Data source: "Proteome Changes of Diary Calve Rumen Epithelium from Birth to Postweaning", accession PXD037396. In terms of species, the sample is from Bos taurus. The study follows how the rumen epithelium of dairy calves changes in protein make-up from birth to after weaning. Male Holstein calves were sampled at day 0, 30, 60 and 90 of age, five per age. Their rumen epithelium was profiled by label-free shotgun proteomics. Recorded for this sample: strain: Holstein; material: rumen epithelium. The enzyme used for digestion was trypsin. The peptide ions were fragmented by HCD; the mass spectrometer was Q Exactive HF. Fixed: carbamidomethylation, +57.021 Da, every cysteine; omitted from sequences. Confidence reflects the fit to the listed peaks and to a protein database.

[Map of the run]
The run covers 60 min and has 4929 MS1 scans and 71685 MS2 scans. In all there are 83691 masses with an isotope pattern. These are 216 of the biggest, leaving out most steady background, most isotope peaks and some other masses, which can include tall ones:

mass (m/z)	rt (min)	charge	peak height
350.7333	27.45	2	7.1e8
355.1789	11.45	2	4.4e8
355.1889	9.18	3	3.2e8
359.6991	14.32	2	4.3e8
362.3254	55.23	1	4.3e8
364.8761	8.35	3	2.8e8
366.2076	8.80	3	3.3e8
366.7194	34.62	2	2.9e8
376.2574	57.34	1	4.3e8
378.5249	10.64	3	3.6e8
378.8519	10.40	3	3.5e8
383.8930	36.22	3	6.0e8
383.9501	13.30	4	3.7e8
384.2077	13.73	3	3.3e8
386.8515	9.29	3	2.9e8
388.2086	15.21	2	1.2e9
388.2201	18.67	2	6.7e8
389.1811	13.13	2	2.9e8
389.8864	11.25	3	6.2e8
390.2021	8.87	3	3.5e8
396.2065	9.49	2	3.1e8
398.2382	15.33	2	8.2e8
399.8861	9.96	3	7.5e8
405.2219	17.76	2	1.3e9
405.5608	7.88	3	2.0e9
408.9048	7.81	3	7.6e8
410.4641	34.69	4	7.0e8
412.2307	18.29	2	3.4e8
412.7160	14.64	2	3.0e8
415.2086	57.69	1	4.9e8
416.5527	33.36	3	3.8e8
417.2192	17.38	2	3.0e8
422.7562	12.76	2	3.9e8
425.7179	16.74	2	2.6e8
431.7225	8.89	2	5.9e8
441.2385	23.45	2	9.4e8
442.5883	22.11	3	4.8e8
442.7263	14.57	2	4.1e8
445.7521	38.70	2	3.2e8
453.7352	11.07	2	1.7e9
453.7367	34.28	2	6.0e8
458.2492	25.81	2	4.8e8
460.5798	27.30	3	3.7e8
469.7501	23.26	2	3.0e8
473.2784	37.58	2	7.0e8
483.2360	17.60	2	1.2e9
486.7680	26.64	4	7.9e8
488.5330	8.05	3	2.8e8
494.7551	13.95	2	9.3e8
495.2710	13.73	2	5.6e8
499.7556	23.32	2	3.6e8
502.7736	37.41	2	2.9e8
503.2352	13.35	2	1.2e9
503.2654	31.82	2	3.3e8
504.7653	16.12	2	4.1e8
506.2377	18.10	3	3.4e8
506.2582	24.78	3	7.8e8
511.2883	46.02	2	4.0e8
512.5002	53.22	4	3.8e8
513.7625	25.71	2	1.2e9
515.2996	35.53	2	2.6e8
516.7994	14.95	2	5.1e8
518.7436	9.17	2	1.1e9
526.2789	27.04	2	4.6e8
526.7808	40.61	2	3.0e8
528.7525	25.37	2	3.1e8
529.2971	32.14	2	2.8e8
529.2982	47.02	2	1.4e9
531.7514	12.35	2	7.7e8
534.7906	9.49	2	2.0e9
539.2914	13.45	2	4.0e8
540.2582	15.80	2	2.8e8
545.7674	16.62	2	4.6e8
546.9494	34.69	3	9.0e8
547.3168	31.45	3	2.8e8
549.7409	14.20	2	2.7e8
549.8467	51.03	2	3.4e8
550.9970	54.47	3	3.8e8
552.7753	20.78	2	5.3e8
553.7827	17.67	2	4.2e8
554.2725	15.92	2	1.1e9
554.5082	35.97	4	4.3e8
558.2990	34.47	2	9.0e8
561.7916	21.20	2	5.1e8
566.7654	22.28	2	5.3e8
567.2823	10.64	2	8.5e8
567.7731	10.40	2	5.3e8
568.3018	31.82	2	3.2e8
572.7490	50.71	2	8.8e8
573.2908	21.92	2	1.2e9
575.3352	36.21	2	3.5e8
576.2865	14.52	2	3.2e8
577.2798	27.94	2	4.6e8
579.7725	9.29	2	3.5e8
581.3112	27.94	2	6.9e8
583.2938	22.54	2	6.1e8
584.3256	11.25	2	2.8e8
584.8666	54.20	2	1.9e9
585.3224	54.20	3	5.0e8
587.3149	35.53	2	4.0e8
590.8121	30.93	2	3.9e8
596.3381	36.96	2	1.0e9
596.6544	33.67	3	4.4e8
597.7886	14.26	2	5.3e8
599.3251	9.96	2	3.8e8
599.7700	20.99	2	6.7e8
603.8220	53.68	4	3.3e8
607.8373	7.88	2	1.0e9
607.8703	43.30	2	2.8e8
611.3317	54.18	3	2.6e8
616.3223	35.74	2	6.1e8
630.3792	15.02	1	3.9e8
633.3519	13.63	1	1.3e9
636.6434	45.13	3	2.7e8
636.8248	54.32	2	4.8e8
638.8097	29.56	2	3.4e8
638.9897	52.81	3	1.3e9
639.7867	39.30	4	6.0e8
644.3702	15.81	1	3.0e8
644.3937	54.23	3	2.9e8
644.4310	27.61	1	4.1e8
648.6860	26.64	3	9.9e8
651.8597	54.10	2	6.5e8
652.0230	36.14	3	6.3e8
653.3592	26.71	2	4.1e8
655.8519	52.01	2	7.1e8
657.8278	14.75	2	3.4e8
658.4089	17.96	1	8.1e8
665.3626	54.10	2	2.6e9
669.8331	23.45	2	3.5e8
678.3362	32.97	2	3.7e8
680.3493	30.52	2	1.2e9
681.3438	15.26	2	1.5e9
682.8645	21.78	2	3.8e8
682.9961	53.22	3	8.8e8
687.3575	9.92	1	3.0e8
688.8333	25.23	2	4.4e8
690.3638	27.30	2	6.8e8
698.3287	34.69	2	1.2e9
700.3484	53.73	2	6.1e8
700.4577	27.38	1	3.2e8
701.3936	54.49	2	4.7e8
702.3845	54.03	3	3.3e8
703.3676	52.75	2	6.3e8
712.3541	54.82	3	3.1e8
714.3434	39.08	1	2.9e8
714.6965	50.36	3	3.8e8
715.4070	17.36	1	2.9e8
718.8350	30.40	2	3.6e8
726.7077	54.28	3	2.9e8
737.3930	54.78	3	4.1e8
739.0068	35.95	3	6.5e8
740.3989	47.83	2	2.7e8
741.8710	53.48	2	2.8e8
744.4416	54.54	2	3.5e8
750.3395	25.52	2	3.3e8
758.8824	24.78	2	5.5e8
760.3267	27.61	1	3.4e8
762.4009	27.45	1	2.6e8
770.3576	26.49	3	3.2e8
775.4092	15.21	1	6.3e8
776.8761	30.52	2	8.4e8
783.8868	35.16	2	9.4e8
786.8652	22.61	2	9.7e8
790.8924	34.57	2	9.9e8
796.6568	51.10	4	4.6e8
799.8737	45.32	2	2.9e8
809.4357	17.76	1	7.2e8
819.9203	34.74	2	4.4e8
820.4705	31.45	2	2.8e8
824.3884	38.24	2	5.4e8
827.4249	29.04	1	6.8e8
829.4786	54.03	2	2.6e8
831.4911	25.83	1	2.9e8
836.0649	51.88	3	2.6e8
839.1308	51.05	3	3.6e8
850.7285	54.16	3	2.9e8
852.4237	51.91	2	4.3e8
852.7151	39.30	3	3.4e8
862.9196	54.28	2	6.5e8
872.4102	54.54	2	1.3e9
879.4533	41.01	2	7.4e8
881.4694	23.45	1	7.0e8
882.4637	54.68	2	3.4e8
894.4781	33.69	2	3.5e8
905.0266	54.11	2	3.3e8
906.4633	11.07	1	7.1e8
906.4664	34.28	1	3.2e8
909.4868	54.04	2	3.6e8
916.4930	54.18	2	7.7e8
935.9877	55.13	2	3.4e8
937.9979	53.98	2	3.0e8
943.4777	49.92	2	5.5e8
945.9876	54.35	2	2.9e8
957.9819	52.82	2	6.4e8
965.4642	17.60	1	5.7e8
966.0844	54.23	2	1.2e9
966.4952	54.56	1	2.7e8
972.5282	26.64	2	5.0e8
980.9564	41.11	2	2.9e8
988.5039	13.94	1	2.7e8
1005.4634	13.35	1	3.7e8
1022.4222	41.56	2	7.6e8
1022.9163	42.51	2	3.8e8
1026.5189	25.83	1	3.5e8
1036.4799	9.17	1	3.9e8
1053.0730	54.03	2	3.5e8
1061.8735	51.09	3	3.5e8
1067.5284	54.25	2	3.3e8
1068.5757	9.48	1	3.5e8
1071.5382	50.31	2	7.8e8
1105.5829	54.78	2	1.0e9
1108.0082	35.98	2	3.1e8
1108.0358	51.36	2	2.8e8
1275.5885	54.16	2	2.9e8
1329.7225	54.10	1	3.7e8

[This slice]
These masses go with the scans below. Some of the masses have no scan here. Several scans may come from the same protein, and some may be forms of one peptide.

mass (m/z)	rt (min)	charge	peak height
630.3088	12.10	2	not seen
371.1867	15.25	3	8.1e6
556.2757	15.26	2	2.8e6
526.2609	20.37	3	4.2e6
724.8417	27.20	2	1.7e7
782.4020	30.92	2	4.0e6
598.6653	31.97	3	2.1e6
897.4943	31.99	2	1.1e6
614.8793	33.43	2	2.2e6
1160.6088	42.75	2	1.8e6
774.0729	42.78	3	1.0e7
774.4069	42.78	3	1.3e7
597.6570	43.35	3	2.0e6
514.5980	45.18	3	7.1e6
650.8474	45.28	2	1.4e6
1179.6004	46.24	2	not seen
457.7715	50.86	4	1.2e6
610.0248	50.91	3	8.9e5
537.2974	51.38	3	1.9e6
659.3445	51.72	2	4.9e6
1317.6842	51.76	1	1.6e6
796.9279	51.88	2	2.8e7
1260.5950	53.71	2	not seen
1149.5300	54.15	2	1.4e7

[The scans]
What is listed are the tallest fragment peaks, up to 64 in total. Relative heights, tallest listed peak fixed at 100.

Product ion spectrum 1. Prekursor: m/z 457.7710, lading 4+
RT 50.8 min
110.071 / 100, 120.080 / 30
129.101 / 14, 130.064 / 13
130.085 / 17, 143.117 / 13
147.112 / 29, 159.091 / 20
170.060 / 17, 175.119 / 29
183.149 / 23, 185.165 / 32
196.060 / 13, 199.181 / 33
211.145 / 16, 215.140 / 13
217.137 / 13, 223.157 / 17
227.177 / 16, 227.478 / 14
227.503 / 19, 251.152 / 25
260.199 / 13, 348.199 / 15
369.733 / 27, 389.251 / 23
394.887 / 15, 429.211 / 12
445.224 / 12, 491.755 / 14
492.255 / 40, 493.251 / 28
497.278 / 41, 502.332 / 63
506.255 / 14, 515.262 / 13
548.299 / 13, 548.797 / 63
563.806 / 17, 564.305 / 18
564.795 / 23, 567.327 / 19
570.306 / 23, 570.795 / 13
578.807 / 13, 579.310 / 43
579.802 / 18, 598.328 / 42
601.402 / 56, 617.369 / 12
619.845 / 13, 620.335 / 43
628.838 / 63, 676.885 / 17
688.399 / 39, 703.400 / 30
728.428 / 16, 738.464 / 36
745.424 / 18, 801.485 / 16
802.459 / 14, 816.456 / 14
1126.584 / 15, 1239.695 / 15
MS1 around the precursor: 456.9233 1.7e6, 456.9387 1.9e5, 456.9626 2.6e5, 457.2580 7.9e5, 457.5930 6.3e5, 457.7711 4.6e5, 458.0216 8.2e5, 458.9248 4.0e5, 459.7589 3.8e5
Fragment annotation: 110.071 (immonium H); 175.119 (y1); 369.733 (y6²⁺); 389.251 (y3); 497.278 (y12³⁺); 502.332 (y4); 563.806 (y9²⁺); 564.305 (y9²⁺ 13C); 567.327 (y14³⁺); 601.402 (y5); 620.335 (y10²⁺); 676.885 (y11²⁺); 738.464 (y6); 745.424 (y12²⁺); 1126.584 (y9); 1239.695 (y10)
Likeliest peptide: KPLHLLDCIHVLLTR
Posterior probability: 99%
Could also be: none close
From: Nuclear pore complex protein Nup155 (NUP155, A0A3Q1M9F3)

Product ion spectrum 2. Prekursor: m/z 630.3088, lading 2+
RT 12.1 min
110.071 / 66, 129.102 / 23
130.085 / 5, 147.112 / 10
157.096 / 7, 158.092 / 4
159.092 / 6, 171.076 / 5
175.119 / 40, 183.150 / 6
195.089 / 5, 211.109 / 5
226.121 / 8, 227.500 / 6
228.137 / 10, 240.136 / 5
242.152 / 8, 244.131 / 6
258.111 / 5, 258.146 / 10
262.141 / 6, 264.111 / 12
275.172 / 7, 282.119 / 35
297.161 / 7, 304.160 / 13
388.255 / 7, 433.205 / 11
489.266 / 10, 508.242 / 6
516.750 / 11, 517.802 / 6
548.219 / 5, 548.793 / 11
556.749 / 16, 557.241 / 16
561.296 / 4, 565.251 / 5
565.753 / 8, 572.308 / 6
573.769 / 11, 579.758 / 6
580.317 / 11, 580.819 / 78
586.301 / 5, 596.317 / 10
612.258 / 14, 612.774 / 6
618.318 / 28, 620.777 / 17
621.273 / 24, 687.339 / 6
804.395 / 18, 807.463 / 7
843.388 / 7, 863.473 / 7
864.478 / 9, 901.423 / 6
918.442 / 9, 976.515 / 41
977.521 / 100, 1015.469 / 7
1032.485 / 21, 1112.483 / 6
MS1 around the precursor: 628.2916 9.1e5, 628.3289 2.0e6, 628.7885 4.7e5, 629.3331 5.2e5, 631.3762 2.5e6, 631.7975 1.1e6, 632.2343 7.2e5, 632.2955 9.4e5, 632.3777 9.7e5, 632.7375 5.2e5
Fragment annotation: 158.092 (y1-NH3); 159.092 (immonium W); 175.119 (y1); 211.109 (b2-NH3); 228.137 (b2); 304.160 (y2); 433.205 (y3); 508.242 (y8-NH3²⁺); 516.750 (y8²⁺); 561.296 (y4); 565.251 (y9-NH3²⁺); 573.769 (y9²⁺); 618.318 (y5); 804.395 (y6); 901.423 (y7-NH3); 918.442 (y7); 1015.469 (y8-NH3); 1032.485 (y8)
Likeliest peptide: LNNNWGKEER
Posterior probability: 99%
Could also be: none close
From: Galectin (LGALS3, A6QLZ0)

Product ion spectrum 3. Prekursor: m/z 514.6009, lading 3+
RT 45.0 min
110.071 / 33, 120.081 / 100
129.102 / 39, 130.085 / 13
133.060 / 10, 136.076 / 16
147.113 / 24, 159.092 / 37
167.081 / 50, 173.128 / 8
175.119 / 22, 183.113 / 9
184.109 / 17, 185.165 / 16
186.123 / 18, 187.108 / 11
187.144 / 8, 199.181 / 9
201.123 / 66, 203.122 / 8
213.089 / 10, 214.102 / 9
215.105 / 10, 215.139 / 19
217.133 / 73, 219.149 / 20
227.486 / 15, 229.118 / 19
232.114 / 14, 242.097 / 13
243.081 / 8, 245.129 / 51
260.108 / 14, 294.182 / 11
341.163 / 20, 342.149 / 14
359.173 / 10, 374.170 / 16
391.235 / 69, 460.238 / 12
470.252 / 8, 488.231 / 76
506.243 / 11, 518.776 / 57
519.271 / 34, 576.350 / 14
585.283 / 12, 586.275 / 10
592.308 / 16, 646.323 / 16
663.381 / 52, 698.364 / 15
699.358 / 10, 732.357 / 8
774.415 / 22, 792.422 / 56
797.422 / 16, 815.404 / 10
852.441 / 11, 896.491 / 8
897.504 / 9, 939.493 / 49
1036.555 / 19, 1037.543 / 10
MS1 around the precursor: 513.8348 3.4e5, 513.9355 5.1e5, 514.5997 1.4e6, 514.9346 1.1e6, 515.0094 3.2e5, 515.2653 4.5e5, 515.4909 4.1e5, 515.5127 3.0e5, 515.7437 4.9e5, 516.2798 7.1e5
Fragment annotation: 120.081 (immonium F); 129.102 (y1-H2O); 130.085 (y1-NH3); 147.113 (y1); 186.123 (GK internal); 217.133 (FP-CO internal); 232.114 (a2); 242.097 (b2-H2O); 243.081 (b2-NH3); 245.129 (FP internal); 260.108 (b2); 294.182 (y2); 341.163 (b3-H2O); 342.149 (b3-NH3); 359.173 (b3); 374.170 (PFE internal); 391.235 (y3); 470.252 (y8²⁺); 488.231 (b4-H2O); 506.243 (b4); 518.776 (y9²⁺); 576.350 (y5); 585.283 (b5-H2O); 586.275 (b5-NH3); 592.308 (y10²⁺); 646.323 (PFESGK internal); 663.381 (y6); 698.364 (y12-H2O²⁺); 732.357 (b6-H2O); 774.415 (y7-H2O); 792.422 (y7); 939.493 (y8); 1036.555 (y9)
Likeliest peptide: QMVFPFESGKPFK
Posterior probability: 99%
Could also be: none close
From: Galectin (LGALS3, A6QLZ0)

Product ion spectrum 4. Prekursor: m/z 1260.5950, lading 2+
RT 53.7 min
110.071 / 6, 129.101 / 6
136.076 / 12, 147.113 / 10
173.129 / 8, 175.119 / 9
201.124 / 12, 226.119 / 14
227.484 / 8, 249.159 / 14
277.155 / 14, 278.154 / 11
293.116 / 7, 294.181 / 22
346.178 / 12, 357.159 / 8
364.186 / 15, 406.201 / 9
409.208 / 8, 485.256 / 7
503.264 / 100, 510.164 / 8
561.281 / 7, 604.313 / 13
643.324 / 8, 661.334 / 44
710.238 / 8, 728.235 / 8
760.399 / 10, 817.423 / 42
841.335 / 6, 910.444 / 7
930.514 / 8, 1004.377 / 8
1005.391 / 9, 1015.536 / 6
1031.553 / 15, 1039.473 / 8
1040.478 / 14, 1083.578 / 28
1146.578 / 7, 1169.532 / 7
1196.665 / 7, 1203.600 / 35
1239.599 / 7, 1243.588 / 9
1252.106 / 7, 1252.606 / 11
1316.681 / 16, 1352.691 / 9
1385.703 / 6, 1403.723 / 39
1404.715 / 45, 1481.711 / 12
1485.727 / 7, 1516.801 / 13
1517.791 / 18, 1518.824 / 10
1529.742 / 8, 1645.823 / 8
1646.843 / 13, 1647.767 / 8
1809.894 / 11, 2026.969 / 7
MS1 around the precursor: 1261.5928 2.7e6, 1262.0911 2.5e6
Fragment annotation: 129.101 (y1-H2O); 136.076 (immonium Y); 147.113 (y1); 173.129 (IS-CO internal); 201.124 (IS internal); 226.119 (PGA internal); 249.159 (a2); 277.155 (b2); 278.154 (y2); 346.178 (b3-H2O); 357.159 (PGAM internal); 364.186 (b3); 503.264 (y5); 510.164 (GCYE internal); 604.313 (y6); 643.324 (y7-H2O); 661.334 (y7); 760.399 (y8); 817.423 (y9); 930.514 (y10); 1004.377 (b8); 1031.553 (y11); 1146.578 (y12); 1203.600 (y13); 1316.681 (y14); 1385.703 (y15-H2O); 1403.723 (y15); 1404.715 (y15 13C); 1516.801 (y16); 1645.823 (y17)
Likeliest peptide: LYSMGCYEISLGDTIGVGTPGAMK
Posterior probability: 99%
Could also be: none close
From: Hydroxymethylglutaryl-CoA lyase, mitochondrial (HMGCL, Q29448)

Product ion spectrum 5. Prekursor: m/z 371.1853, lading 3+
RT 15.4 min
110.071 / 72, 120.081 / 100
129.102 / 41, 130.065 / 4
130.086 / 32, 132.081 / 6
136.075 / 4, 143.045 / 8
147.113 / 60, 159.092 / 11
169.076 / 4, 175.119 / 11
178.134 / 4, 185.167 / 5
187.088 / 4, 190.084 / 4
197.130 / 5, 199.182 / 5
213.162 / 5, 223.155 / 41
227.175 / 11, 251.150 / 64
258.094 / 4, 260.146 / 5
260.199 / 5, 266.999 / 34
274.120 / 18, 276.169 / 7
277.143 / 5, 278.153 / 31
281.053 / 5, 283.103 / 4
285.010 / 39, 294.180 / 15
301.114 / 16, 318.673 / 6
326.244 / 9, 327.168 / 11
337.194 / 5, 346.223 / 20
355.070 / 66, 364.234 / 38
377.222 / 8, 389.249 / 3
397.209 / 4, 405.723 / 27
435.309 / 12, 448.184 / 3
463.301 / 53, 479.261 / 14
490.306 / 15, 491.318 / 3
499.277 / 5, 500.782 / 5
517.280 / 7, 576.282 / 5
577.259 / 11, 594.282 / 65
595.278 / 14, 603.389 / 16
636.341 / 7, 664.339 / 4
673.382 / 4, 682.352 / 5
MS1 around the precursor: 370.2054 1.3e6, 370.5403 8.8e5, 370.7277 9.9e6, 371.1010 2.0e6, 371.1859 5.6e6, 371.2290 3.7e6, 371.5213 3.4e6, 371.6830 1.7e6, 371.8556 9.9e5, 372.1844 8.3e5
Fragment annotation: 110.071 (immonium H); 129.102 (y1-H2O); 130.086 (y1-NH3); 147.113 (y1); 159.092 (immonium W); 260.199 (y2); 274.120 (a2); 337.194 (y5²⁺); 397.209 (y6-NH3²⁺); 405.723 (y6²⁺); 517.280 (y4); 577.259 (b4-H2O); 595.278 (b4); 673.382 (y5)
Likeliest peptide: DWHRPCLK
Posterior probability: 99%
Could also be: none close
From: Cysteine-rich protein 1 (CRIP1, Q56K04)

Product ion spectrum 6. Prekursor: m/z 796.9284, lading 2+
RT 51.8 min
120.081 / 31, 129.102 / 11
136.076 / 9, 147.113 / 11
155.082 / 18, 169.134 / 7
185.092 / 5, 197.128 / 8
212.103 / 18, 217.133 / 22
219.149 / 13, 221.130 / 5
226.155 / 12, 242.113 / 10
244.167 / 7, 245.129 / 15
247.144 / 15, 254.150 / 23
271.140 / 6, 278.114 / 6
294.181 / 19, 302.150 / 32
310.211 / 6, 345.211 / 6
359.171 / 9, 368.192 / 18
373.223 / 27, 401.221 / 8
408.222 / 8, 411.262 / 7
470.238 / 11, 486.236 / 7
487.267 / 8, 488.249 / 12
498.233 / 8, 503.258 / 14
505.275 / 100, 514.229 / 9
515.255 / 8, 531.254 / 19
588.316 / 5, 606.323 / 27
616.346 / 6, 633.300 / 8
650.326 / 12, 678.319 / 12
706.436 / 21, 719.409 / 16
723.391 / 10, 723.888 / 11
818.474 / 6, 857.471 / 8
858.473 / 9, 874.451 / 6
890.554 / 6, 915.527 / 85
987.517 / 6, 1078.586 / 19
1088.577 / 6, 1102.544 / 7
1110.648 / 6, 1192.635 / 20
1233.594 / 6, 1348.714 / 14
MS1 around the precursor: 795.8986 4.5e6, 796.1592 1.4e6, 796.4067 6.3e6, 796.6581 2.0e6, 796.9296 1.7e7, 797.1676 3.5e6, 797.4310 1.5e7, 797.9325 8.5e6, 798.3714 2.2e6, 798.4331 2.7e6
Fragment annotation: 120.081 (immonium F); 129.102 (y1-H2O); 136.076 (immonium Y); 147.113 (y1); 155.082 (PG internal); 169.134 (PV-CO internal); 197.128 (PV internal); 212.103 (PN internal); 217.133 (a2); 245.129 (b2); 254.150 (PGV internal); 271.140 (GVN internal); 278.114 (NY internal); 294.181 (y2); 302.150 (b3); 310.211 (PVL internal); 359.171 (PNF internal); 368.192 (PGVN internal); 373.223 (a4); 401.221 (b4); 408.222 (y3); 411.262 (PVLT internal); 487.267 (y4-H2O); 488.249 (y4-NH3); 498.233 (b5-NH3); 505.275 (y4); 515.255 (b5); 531.254 (PGVNY internal); 588.316 (y5-H2O); 606.323 (y5); 650.326 (a6); 678.319 (b6); 719.409 (y6); 723.391 (y13²⁺); 723.888 (y13²⁺ 13C); 818.474 (y7); 874.451 (b8); 915.527 (y8); 987.517 (b9); 1078.586 (y9); 1088.577 (b10); 1192.635 (y10); 1348.714 (y12)
Likeliest peptide: FPGVNYPVLTPNFK
Posterior probability: 99%
Could also be: none close
From: Hydroxymethylglutaryl-CoA lyase, mitochondrial (HMGCL, Q29448)

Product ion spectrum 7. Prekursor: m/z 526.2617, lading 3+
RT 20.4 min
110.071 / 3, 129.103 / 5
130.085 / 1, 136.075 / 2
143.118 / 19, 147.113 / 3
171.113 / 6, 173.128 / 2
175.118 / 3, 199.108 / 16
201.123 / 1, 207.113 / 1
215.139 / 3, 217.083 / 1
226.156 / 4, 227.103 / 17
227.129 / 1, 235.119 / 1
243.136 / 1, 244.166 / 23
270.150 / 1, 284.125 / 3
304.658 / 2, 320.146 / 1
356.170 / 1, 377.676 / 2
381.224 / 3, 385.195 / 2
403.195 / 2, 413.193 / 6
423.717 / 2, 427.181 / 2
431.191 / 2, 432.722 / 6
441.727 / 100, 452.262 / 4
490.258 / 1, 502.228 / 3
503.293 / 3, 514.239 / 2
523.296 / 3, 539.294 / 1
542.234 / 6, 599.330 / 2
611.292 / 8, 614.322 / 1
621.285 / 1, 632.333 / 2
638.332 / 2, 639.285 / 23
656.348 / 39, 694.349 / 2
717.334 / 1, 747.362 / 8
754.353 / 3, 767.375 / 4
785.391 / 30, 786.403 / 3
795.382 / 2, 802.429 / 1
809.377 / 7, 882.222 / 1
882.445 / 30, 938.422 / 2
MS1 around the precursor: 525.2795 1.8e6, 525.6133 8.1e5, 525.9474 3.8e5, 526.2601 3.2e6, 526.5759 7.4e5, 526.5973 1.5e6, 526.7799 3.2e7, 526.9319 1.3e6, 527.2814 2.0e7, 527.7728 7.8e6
Fragment annotation: 175.118 (y1); 227.129 (b4-NH3²⁺); 452.262 (b4-H2O); 503.293 (y4); 614.322 (y5-H2O); 632.333 (y5); 717.334 (b6); 747.362 (y6)
Likeliest peptide: KNINCSIDESLQR
Posterior probability: 90%
Could also be: none close
From: Hydroxymethylglutaryl-CoA lyase, mitochondrial (HMGCL, Q29448)
Another precursor seems to contribute: GLPEGFAHPK (2+, m/z 526.78): 147.113 (y1); 171.113 (b2); 244.166 (y2); 381.224 (y3); 599.330 (y5); 656.348 (y6); 785.391 (y7); 882.445 (y8)

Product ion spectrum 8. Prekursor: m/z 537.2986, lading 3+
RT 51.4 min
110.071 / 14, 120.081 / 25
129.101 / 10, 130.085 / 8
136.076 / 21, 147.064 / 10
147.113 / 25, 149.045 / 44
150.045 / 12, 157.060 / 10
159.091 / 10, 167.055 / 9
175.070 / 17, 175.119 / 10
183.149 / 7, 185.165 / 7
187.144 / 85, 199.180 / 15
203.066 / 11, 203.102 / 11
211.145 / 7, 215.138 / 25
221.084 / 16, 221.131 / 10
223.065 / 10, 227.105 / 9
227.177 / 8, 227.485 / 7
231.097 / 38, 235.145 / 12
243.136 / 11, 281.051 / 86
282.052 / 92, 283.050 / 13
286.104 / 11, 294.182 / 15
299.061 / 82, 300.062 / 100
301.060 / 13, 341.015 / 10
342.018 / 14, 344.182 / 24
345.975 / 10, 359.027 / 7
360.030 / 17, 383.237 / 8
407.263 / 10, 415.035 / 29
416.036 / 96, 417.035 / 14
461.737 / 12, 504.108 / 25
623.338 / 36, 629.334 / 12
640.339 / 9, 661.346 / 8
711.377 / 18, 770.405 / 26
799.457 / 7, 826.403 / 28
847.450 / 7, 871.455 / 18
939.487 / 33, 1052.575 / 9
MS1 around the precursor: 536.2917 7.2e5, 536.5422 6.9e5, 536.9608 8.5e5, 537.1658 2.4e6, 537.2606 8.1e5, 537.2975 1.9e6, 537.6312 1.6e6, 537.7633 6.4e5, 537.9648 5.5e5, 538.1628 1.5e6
Fragment annotation: 110.071 (immonium H); 129.101 (y1-H2O); 130.085 (y1-NH3); 147.113 (y1); 187.144 (a2); 215.138 (b2); 383.237 (y3); 461.737 (y8-NH3²⁺); 640.339 (y5); 711.377 (y6); 826.403 (y7); 939.487 (y8); 1052.575 (y9)
Likeliest peptide: TLTELILDAQEHVK
Posterior probability: 99%
Could also be: none close
From: Nucleolar transcription factor 1 (UBTF, F1MCZ7)

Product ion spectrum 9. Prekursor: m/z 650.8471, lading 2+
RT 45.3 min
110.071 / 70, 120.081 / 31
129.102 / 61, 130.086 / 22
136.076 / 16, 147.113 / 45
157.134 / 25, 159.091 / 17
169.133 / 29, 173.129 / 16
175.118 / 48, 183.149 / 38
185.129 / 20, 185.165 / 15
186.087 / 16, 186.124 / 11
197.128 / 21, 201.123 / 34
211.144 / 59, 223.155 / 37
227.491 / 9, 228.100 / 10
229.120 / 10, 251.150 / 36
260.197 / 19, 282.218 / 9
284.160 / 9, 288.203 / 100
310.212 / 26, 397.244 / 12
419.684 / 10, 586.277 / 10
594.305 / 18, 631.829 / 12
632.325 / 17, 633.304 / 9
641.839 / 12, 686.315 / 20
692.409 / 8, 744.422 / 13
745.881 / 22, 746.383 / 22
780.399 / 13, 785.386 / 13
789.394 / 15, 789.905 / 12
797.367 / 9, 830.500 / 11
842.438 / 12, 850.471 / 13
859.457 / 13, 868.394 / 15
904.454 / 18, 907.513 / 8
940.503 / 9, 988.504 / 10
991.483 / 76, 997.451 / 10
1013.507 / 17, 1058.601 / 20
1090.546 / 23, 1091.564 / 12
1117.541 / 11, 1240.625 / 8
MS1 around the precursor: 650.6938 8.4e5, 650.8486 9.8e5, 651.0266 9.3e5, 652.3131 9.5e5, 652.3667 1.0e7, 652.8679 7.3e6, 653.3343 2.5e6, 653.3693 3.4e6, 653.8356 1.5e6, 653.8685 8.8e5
Fragment annotation: 136.076 (immonium Y); 175.118 (y1); 288.203 (y2); 641.839 (p-H2O²⁺); 686.315 (b5); 744.422 (y6); 785.386 (b6); 1013.507 (b8)
Likeliest peptide: KKDYEVDLLR with a sodium ion in place of a proton (+21.982 Da) (unlocalised)
Posterior probability: 90%
Could also be: none close
From: Nucleolar transcription factor 1 (UBTF, F1MCZ7)

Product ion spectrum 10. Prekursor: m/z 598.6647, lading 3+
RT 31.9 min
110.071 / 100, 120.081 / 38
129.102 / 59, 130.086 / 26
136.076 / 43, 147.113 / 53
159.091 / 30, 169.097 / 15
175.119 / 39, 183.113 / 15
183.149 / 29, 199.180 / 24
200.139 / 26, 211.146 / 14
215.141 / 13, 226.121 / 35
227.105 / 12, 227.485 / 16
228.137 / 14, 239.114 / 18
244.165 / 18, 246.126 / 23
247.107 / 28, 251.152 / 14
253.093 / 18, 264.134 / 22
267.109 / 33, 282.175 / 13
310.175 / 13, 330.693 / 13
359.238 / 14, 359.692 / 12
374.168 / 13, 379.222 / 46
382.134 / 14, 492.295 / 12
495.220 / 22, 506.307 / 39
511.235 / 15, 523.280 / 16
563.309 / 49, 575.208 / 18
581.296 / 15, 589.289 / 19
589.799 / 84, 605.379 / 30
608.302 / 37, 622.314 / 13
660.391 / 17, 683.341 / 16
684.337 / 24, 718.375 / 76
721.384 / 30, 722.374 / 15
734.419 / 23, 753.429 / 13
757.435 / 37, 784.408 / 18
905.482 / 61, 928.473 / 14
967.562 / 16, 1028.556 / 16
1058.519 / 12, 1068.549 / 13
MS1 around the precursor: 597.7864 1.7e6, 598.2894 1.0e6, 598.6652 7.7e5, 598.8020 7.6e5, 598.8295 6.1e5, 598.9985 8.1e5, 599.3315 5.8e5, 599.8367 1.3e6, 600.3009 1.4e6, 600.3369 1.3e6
Fragment annotation: 110.071 (immonium H); 129.102 (y1-H2O); 130.086 (y1-NH3); 147.113 (y1); 199.180 (a2); 359.692 (y6²⁺); 382.134 (HDE internal); 495.220 (LHDE internal); 608.302 (b5); 718.375 (y6); 721.384 (b6); 784.408 (y13²⁺)
Likeliest peptide: ILHDEILNKPMETLK
Posterior probability: 90%
Could also be: none close
From: UDP-N-acetylglucosamine transporter (SLC35A3, Q6YC49)

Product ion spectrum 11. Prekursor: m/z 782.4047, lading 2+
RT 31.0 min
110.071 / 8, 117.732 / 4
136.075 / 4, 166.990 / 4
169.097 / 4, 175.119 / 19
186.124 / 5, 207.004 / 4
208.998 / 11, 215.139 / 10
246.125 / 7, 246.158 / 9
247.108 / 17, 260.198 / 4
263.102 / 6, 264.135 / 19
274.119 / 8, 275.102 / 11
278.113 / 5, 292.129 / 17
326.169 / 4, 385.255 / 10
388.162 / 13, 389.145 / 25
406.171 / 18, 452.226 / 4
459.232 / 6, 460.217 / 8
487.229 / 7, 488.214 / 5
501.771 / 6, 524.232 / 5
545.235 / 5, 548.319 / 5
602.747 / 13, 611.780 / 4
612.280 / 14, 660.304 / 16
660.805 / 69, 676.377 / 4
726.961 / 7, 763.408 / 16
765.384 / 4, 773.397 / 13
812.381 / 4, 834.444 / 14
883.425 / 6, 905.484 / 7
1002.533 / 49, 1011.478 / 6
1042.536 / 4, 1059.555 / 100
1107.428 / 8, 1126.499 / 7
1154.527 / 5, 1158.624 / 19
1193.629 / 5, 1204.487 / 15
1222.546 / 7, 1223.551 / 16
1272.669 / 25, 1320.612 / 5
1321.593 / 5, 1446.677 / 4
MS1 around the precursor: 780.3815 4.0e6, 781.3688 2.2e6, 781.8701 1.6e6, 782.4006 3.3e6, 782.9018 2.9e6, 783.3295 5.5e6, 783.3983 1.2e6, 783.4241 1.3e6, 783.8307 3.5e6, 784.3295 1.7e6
Fragment annotation: 136.075 (immonium Y); 169.097 (PA internal); 175.119 (y1); 264.135 (a2); 274.119 (b2-H2O); 275.102 (b2-NH3); 278.113 (YN internal); 292.129 (b2); 385.255 (y3); 388.162 (b3-H2O); 389.145 (b3-NH3); 406.171 (b3); 487.229 (b4-H2O); 488.214 (b4-NH3); 501.771 (y9²⁺); 545.235 (b5-NH3); 548.319 (y4); 676.377 (y5); 763.408 (y6); 773.397 (p-H2O²⁺); 834.444 (y7); 905.484 (y8); 1002.533 (y9); 1042.536 (y10-NH3); 1059.555 (y10); 1158.624 (y11); 1272.669 (y12)
Likeliest peptide: QYNVGPAASQYPLR
Posterior probability: 90%
Could also be: none close
From: Fibronectin (FN1, P07589)

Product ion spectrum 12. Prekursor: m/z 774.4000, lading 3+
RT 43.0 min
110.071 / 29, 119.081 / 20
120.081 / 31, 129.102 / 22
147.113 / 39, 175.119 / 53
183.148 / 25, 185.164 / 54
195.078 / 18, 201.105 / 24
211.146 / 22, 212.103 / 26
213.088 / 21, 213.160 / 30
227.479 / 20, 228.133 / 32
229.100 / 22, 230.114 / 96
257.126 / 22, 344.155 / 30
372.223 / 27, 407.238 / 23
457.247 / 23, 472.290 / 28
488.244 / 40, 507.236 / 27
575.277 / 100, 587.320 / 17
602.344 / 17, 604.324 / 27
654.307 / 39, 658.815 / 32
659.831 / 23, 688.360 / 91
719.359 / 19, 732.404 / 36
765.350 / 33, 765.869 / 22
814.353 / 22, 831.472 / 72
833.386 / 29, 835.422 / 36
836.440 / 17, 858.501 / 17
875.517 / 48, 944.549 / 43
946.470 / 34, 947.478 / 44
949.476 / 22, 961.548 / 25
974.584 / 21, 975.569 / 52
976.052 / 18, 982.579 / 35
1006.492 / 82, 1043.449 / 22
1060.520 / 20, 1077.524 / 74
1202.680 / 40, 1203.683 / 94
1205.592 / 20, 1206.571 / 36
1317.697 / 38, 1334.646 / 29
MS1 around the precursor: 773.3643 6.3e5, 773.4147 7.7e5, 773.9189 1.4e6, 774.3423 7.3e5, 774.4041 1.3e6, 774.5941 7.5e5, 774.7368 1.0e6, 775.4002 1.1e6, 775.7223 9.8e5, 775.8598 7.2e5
Fragment annotation: 110.071 (immonium H); 120.081 (immonium F); 175.119 (y1); 185.164 (a2); 213.160 (b2); 407.238 (b4); 488.244 (y4); 575.277 (y5); 587.320 (b11²⁺); 688.360 (y6); 732.404 (b7); 831.472 (b8); 835.422 (y7); 944.549 (b9); 949.476 (y8); 1006.492 (y9); 1060.520 (y10-NH3); 1077.524 (y10)
Likeliest peptide: VIGHPDIVINN[Deamidated]AAGNFISPSER
Posterior probability: 60%
Could also be: VIGHPDIVIN[Deamidated]NAAGNFISPSER, 35%
The fragments leave the site open.
From: 2,4-dienoyl-CoA reductase [(3E)-enoyl-CoA-producing], mitochondrial (DECR1, A0A3Q1LNW7)

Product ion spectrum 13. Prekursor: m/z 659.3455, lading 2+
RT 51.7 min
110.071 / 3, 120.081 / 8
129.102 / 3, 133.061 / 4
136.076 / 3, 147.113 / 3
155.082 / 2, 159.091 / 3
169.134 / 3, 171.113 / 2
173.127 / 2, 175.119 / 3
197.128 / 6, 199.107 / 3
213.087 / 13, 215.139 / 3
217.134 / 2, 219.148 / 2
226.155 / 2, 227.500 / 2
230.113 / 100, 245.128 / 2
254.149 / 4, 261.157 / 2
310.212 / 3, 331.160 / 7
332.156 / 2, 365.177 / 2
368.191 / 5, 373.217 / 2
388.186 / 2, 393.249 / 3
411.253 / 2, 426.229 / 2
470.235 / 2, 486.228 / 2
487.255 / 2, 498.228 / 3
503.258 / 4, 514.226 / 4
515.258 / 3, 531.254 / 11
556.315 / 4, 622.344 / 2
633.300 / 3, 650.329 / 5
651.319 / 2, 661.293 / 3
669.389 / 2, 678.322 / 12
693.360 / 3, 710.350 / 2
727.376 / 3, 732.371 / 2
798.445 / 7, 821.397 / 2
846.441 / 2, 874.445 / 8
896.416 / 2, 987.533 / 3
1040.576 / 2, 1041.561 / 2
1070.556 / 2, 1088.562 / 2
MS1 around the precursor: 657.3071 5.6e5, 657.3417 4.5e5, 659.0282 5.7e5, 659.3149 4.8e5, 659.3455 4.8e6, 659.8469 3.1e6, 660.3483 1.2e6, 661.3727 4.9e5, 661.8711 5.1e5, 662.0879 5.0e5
Against scan 6, the neutral mass is about 275.17 Da lighter. Recurring here: that scan's b2, b5, b6, b8 and b9. Moved by the same mass: that scan's y3 to 133.061 (y1 here), y4 to 230.113 (y2 here), y5 to 331.160 (y3 here).
Fragment annotation: 120.081 (immonium F); 133.061 (y1); 136.076 (immonium Y); 155.082 (PG internal); 169.134 (PV-CO internal); 171.113 (TP-CO internal); 197.128 (PV internal); 199.107 (TP internal); 213.087 (y2-NH3); 215.139 (LT internal); 217.134 (a2); 230.113 (y2); 245.128 (b2); 254.149 (PGV internal); 310.212 (PVL internal); 331.160 (y3); 368.191 (PGVN internal); 426.229 (y4-H2O); 498.228 (b5-NH3); 515.258 (b5); 531.254 (PGVNY internal); 650.329 (a6); 661.293 (b6-NH3); 678.322 (b6); 874.445 (b8); 987.533 (b9); 1070.556 (b10-H2O)
Likeliest peptide: FPGVNYPVLTPN
Posterior probability: 99%
Could also be: none close
From: Hydroxymethylglutaryl-CoA lyase, mitochondrial (HMGCL, Q29448)

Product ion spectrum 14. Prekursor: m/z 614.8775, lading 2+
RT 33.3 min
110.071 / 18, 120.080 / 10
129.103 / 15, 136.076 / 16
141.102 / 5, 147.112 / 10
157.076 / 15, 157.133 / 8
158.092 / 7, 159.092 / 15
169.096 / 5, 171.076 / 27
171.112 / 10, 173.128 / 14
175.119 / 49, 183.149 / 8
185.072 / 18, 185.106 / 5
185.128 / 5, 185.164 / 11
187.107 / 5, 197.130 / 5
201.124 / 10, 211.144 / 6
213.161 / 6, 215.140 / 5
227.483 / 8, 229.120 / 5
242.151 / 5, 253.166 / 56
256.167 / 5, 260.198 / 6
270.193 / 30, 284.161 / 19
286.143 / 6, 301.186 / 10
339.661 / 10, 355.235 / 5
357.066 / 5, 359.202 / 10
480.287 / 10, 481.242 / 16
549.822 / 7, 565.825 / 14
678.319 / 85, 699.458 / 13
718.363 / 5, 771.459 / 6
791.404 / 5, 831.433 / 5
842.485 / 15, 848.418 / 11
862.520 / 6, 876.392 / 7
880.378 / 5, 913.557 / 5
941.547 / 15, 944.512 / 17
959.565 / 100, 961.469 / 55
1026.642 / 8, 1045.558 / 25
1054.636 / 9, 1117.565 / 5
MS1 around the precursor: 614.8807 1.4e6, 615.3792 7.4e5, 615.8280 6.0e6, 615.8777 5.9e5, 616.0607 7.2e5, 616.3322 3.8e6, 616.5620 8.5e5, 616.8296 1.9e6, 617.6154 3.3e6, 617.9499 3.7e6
Fragment annotation: 136.076 (immonium Y); 158.092 (y1-NH3); 175.119 (y1); 242.151 (AVA internal); 253.166 (b2-NH3); 270.193 (b2); 355.235 (AAVL internal); 480.287 (y9²⁺); 549.822 (y10-NH3²⁺); 699.458 (y7); 771.459 (b7); 842.485 (b8); 862.520 (y8); 913.557 (a9); 941.547 (b9); 959.565 (y9); 1026.642 (a10); 1054.636 (b10)
Likeliest peptide: IRPYAVAAVLR
Posterior probability: 99%
Could also be: none close
From: Phenylalanine--tRNA ligase beta subunit (FARSB, A0AAF6DLW2)

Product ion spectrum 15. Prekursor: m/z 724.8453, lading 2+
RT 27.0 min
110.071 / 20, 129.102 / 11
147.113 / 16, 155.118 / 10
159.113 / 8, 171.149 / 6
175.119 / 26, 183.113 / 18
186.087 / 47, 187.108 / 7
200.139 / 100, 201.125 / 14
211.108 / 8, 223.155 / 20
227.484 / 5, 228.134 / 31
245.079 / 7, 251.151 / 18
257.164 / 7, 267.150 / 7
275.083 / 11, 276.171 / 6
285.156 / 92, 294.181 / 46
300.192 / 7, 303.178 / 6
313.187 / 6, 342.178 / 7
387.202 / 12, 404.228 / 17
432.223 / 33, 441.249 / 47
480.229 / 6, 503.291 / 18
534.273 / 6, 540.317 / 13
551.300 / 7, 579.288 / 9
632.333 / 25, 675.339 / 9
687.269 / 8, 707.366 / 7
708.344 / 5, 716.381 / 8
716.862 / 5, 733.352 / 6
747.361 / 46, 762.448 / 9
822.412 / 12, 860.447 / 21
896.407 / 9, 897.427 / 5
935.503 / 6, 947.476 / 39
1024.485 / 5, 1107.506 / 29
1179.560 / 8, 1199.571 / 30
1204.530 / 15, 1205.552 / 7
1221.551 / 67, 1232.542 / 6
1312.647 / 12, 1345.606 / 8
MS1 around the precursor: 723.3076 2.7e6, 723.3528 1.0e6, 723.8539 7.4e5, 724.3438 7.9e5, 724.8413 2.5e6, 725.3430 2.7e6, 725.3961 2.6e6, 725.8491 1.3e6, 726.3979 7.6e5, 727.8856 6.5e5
Relative to scan 7, the neutral mass is about 128.09 Da lighter. The peaks in common include that scan's y1, y4, y5 and y6.
Fragment annotation: 175.119 (y1); 200.139 (a2); 211.108 (b2-NH3); 228.134 (b2); 303.178 (y2); 342.178 (b3); 503.291 (y4); 632.333 (y5); 747.361 (y6); 860.447 (y7); 947.476 (y8); 1107.506 (y9); 1204.530 (y10-NH3); 1221.551 (y10)
Likeliest peptide: NINCSIDESLQR
Posterior probability: 99%
Could also be: none close
From: Hydroxymethylglutaryl-CoA lyase, mitochondrial (HMGCL, Q29448)

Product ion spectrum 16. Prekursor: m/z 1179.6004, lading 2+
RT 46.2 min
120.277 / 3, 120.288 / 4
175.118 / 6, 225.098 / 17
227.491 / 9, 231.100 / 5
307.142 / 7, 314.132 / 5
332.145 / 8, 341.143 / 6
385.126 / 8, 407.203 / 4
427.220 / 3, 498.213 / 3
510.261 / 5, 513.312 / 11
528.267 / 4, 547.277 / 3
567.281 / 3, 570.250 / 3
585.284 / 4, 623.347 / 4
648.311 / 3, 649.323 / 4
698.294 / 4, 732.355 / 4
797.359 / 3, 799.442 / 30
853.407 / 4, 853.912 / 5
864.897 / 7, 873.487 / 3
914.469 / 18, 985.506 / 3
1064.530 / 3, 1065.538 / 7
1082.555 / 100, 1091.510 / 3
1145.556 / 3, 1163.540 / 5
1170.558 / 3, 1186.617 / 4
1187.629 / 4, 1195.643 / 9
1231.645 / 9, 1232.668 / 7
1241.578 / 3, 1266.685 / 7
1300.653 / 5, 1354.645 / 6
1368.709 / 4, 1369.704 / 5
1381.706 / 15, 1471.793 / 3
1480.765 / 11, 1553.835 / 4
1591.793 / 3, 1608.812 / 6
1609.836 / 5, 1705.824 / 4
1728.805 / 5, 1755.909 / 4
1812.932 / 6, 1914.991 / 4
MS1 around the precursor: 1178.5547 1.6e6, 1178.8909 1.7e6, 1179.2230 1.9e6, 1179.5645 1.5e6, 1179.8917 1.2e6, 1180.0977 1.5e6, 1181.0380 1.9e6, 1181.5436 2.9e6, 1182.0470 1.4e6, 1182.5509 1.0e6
Fragment annotation: 175.118 (y1); 231.100 (b2); 314.132 (b3-H2O); 332.145 (b3); 341.143 (PAN[Deamidated]G internal); 427.220 (b4-H2O); 513.312 (y4); 528.267 (b5-H2O); 570.250 (PAN[Deamidated]GQT internal); 585.284 (b6-H2O); 732.355 (b7-H2O); 799.442 (y7); 914.469 (y8); 985.506 (y9); 1064.530 (y10-H2O); 1065.538 (y10-NH3); 1082.555 (y10); 1145.556 (b11-H2O); 1163.540 (b11); 1195.643 (y11); 1266.685 (y12); 1381.706 (y13); 1480.765 (y14); 1591.793 (y15-NH3); 1608.812 (y15); 1755.909 (y16); 1812.932 (y17)
Likeliest peptide: TETITGFQVDAIPAN[Deamidated]GQTPIQR
Posterior probability: 99%
Could also be: none close
From: Fibronectin (FN1, P07589)

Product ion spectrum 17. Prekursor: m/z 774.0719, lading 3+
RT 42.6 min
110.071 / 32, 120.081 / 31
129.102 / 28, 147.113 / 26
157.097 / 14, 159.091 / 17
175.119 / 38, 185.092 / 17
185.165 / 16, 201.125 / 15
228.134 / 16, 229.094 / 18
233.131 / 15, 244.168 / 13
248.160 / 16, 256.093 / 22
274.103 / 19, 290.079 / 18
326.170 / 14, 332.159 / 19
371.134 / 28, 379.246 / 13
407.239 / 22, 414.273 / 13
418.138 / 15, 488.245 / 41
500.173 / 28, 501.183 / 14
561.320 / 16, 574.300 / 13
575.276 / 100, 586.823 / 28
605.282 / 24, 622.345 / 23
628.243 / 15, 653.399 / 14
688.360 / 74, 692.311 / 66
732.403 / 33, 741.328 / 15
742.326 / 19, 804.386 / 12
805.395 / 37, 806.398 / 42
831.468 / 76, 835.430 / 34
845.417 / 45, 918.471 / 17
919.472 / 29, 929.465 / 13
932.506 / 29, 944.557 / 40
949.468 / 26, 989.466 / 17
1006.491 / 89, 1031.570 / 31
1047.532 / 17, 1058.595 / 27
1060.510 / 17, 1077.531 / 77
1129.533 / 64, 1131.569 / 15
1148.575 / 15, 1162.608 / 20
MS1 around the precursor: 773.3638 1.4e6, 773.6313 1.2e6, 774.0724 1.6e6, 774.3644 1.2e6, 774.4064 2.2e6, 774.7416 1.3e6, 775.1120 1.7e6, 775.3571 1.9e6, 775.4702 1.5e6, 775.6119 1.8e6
Fragment annotation: 110.071 (immonium H); 120.081 (immonium F); 157.097 (SP-CO internal); 175.119 (y1); 185.092 (SP internal); 185.165 (a2); 201.125 (IS internal); 228.134 (IN internal); 229.094 (NN internal); 326.170 (PDI internal); 379.246 (a4); 407.239 (b4); 488.245 (y4); 575.276 (y5); 586.823 (b11²⁺); 622.345 (b12²⁺); 688.360 (y6); 732.403 (b7); 831.468 (b8); 835.430 (y7); 944.557 (b9); 949.468 (y8); 989.466 (y9-NH3); 1006.491 (y9); 1058.595 (b10); 1060.510 (y10-NH3); 1077.531 (y10); 1148.575 (y11)
Likeliest peptide: VIGHPDIVINNAAGNFISPSER
Posterior probability: 99%
Could also be: none close
From: 2,4-dienoyl-CoA reductase [(3E)-enoyl-CoA-producing], mitochondrial (DECR1, A0A3Q1LNW7)

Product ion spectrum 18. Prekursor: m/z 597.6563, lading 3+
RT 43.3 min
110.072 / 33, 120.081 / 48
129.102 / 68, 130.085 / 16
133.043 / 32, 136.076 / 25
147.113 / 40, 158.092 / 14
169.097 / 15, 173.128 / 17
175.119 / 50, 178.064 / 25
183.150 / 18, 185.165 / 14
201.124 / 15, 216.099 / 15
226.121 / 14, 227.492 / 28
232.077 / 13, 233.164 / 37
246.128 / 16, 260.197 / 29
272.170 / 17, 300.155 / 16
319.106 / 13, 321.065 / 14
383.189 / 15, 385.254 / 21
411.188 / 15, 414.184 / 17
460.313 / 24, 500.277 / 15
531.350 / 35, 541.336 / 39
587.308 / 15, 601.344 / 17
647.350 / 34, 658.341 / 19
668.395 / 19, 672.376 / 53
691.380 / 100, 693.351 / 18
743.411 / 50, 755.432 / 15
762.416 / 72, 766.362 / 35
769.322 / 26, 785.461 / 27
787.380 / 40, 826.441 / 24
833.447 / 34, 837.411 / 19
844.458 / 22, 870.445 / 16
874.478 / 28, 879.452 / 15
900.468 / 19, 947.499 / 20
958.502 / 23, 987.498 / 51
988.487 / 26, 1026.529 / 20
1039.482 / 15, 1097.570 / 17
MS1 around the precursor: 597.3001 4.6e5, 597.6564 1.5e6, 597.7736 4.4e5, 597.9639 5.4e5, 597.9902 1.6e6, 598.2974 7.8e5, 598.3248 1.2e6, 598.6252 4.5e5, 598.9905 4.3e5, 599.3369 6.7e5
Fragment annotation: 129.102 (y1-H2O); 130.085 (y1-NH3); 133.043 (immonium C(cam)); 147.113 (y1); 260.197 (y2); 300.155 (ALD internal); 319.106 (CAS internal); 460.313 (y4); 531.350 (y5); 541.336 (b5); 672.376 (b6); 691.380 (y6); 743.411 (b7); 762.416 (y7); 826.441 (b8-H2O); 833.447 (y8); 844.458 (b8); 947.499 (y9); 958.502 (b9)
Likeliest peptide: KLALDMATNAACASLLK
Posterior probability: 99%
Could also be: none close
From: Osteoclast-stimulating factor 1 (OSTF1, Q8MJ50)

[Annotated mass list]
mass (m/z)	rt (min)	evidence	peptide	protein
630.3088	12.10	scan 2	LNNNWGKEER	LGALS3
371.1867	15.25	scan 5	DWHRPCLK	CRIP1
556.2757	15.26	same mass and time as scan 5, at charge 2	DWHRPCLK	CRIP1
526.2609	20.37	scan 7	KNINCSIDESLQR	HMGCL
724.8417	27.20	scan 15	NINCSIDESLQR	HMGCL
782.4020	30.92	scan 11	QYNVGPAASQYPLR	FN1
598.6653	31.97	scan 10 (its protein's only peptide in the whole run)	ILHDEILNKPMETLK	SLC35A3 (rests on one peptide)
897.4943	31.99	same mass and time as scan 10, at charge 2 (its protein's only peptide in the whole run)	ILHDEILNKPMETLK	SLC35A3 (rests on one peptide)
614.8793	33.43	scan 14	IRPYAVAAVLR	FARSB
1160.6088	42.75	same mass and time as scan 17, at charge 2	VIGHPDIVINNAAGNFISPSER	DECR1
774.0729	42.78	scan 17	VIGHPDIVINNAAGNFISPSER	DECR1
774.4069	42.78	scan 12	VIGHPDIVINN[Deamidated]AAGNFISPSER (site uncertain)	DECR1
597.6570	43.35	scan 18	KLALDMATNAACASLLK	OSTF1
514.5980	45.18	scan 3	QMVFPFESGKPFK	LGALS3
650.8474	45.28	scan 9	KKDYEVDLLR plus a sodium ion in place of a proton (+21.982 Da), site not determined	UBTF
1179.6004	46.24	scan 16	TETITGFQVDAIPAN[Deamidated]GQTPIQR	FN1
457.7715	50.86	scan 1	KPLHLLDCIHVLLTR	NUP155
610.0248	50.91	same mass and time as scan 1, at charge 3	KPLHLLDCIHVLLTR	NUP155
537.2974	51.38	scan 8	TLTELILDAQEHVK	UBTF
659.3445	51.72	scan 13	FPGVNYPVLTPN	HMGCL
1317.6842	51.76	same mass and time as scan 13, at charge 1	FPGVNYPVLTPN	HMGCL
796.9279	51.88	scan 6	FPGVNYPVLTPNFK	HMGCL
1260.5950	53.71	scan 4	LYSMGCYEISLGDTIGVGTPGAMK	HMGCL
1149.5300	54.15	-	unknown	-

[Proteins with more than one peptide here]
- Scans 2 and 3: 2 peptides of Galectin (LGALS3, A6QLZ0). These scans cover residues 192-214 of its 265 residues.
- Scans 4, 6, 7, 13 and 15: 5 peptides of Hydroxymethylglutaryl-CoA lyase, mitochondrial (HMGCL, Q29448). These scans cover residues 98-111, 137-149 and 192-215 of its 325 residues.
- Scans 8 and 9: 2 peptides of Nucleolar transcription factor 1 (UBTF, F1MCZ7). These scans cover residues 84-97 and 351-360 of its 757 residues.
- Scans 11 and 16: 2 peptides of Fibronectin (FN1, P07589). These scans cover residues 1042-1055 and 1930-1951 of its 2478 residues.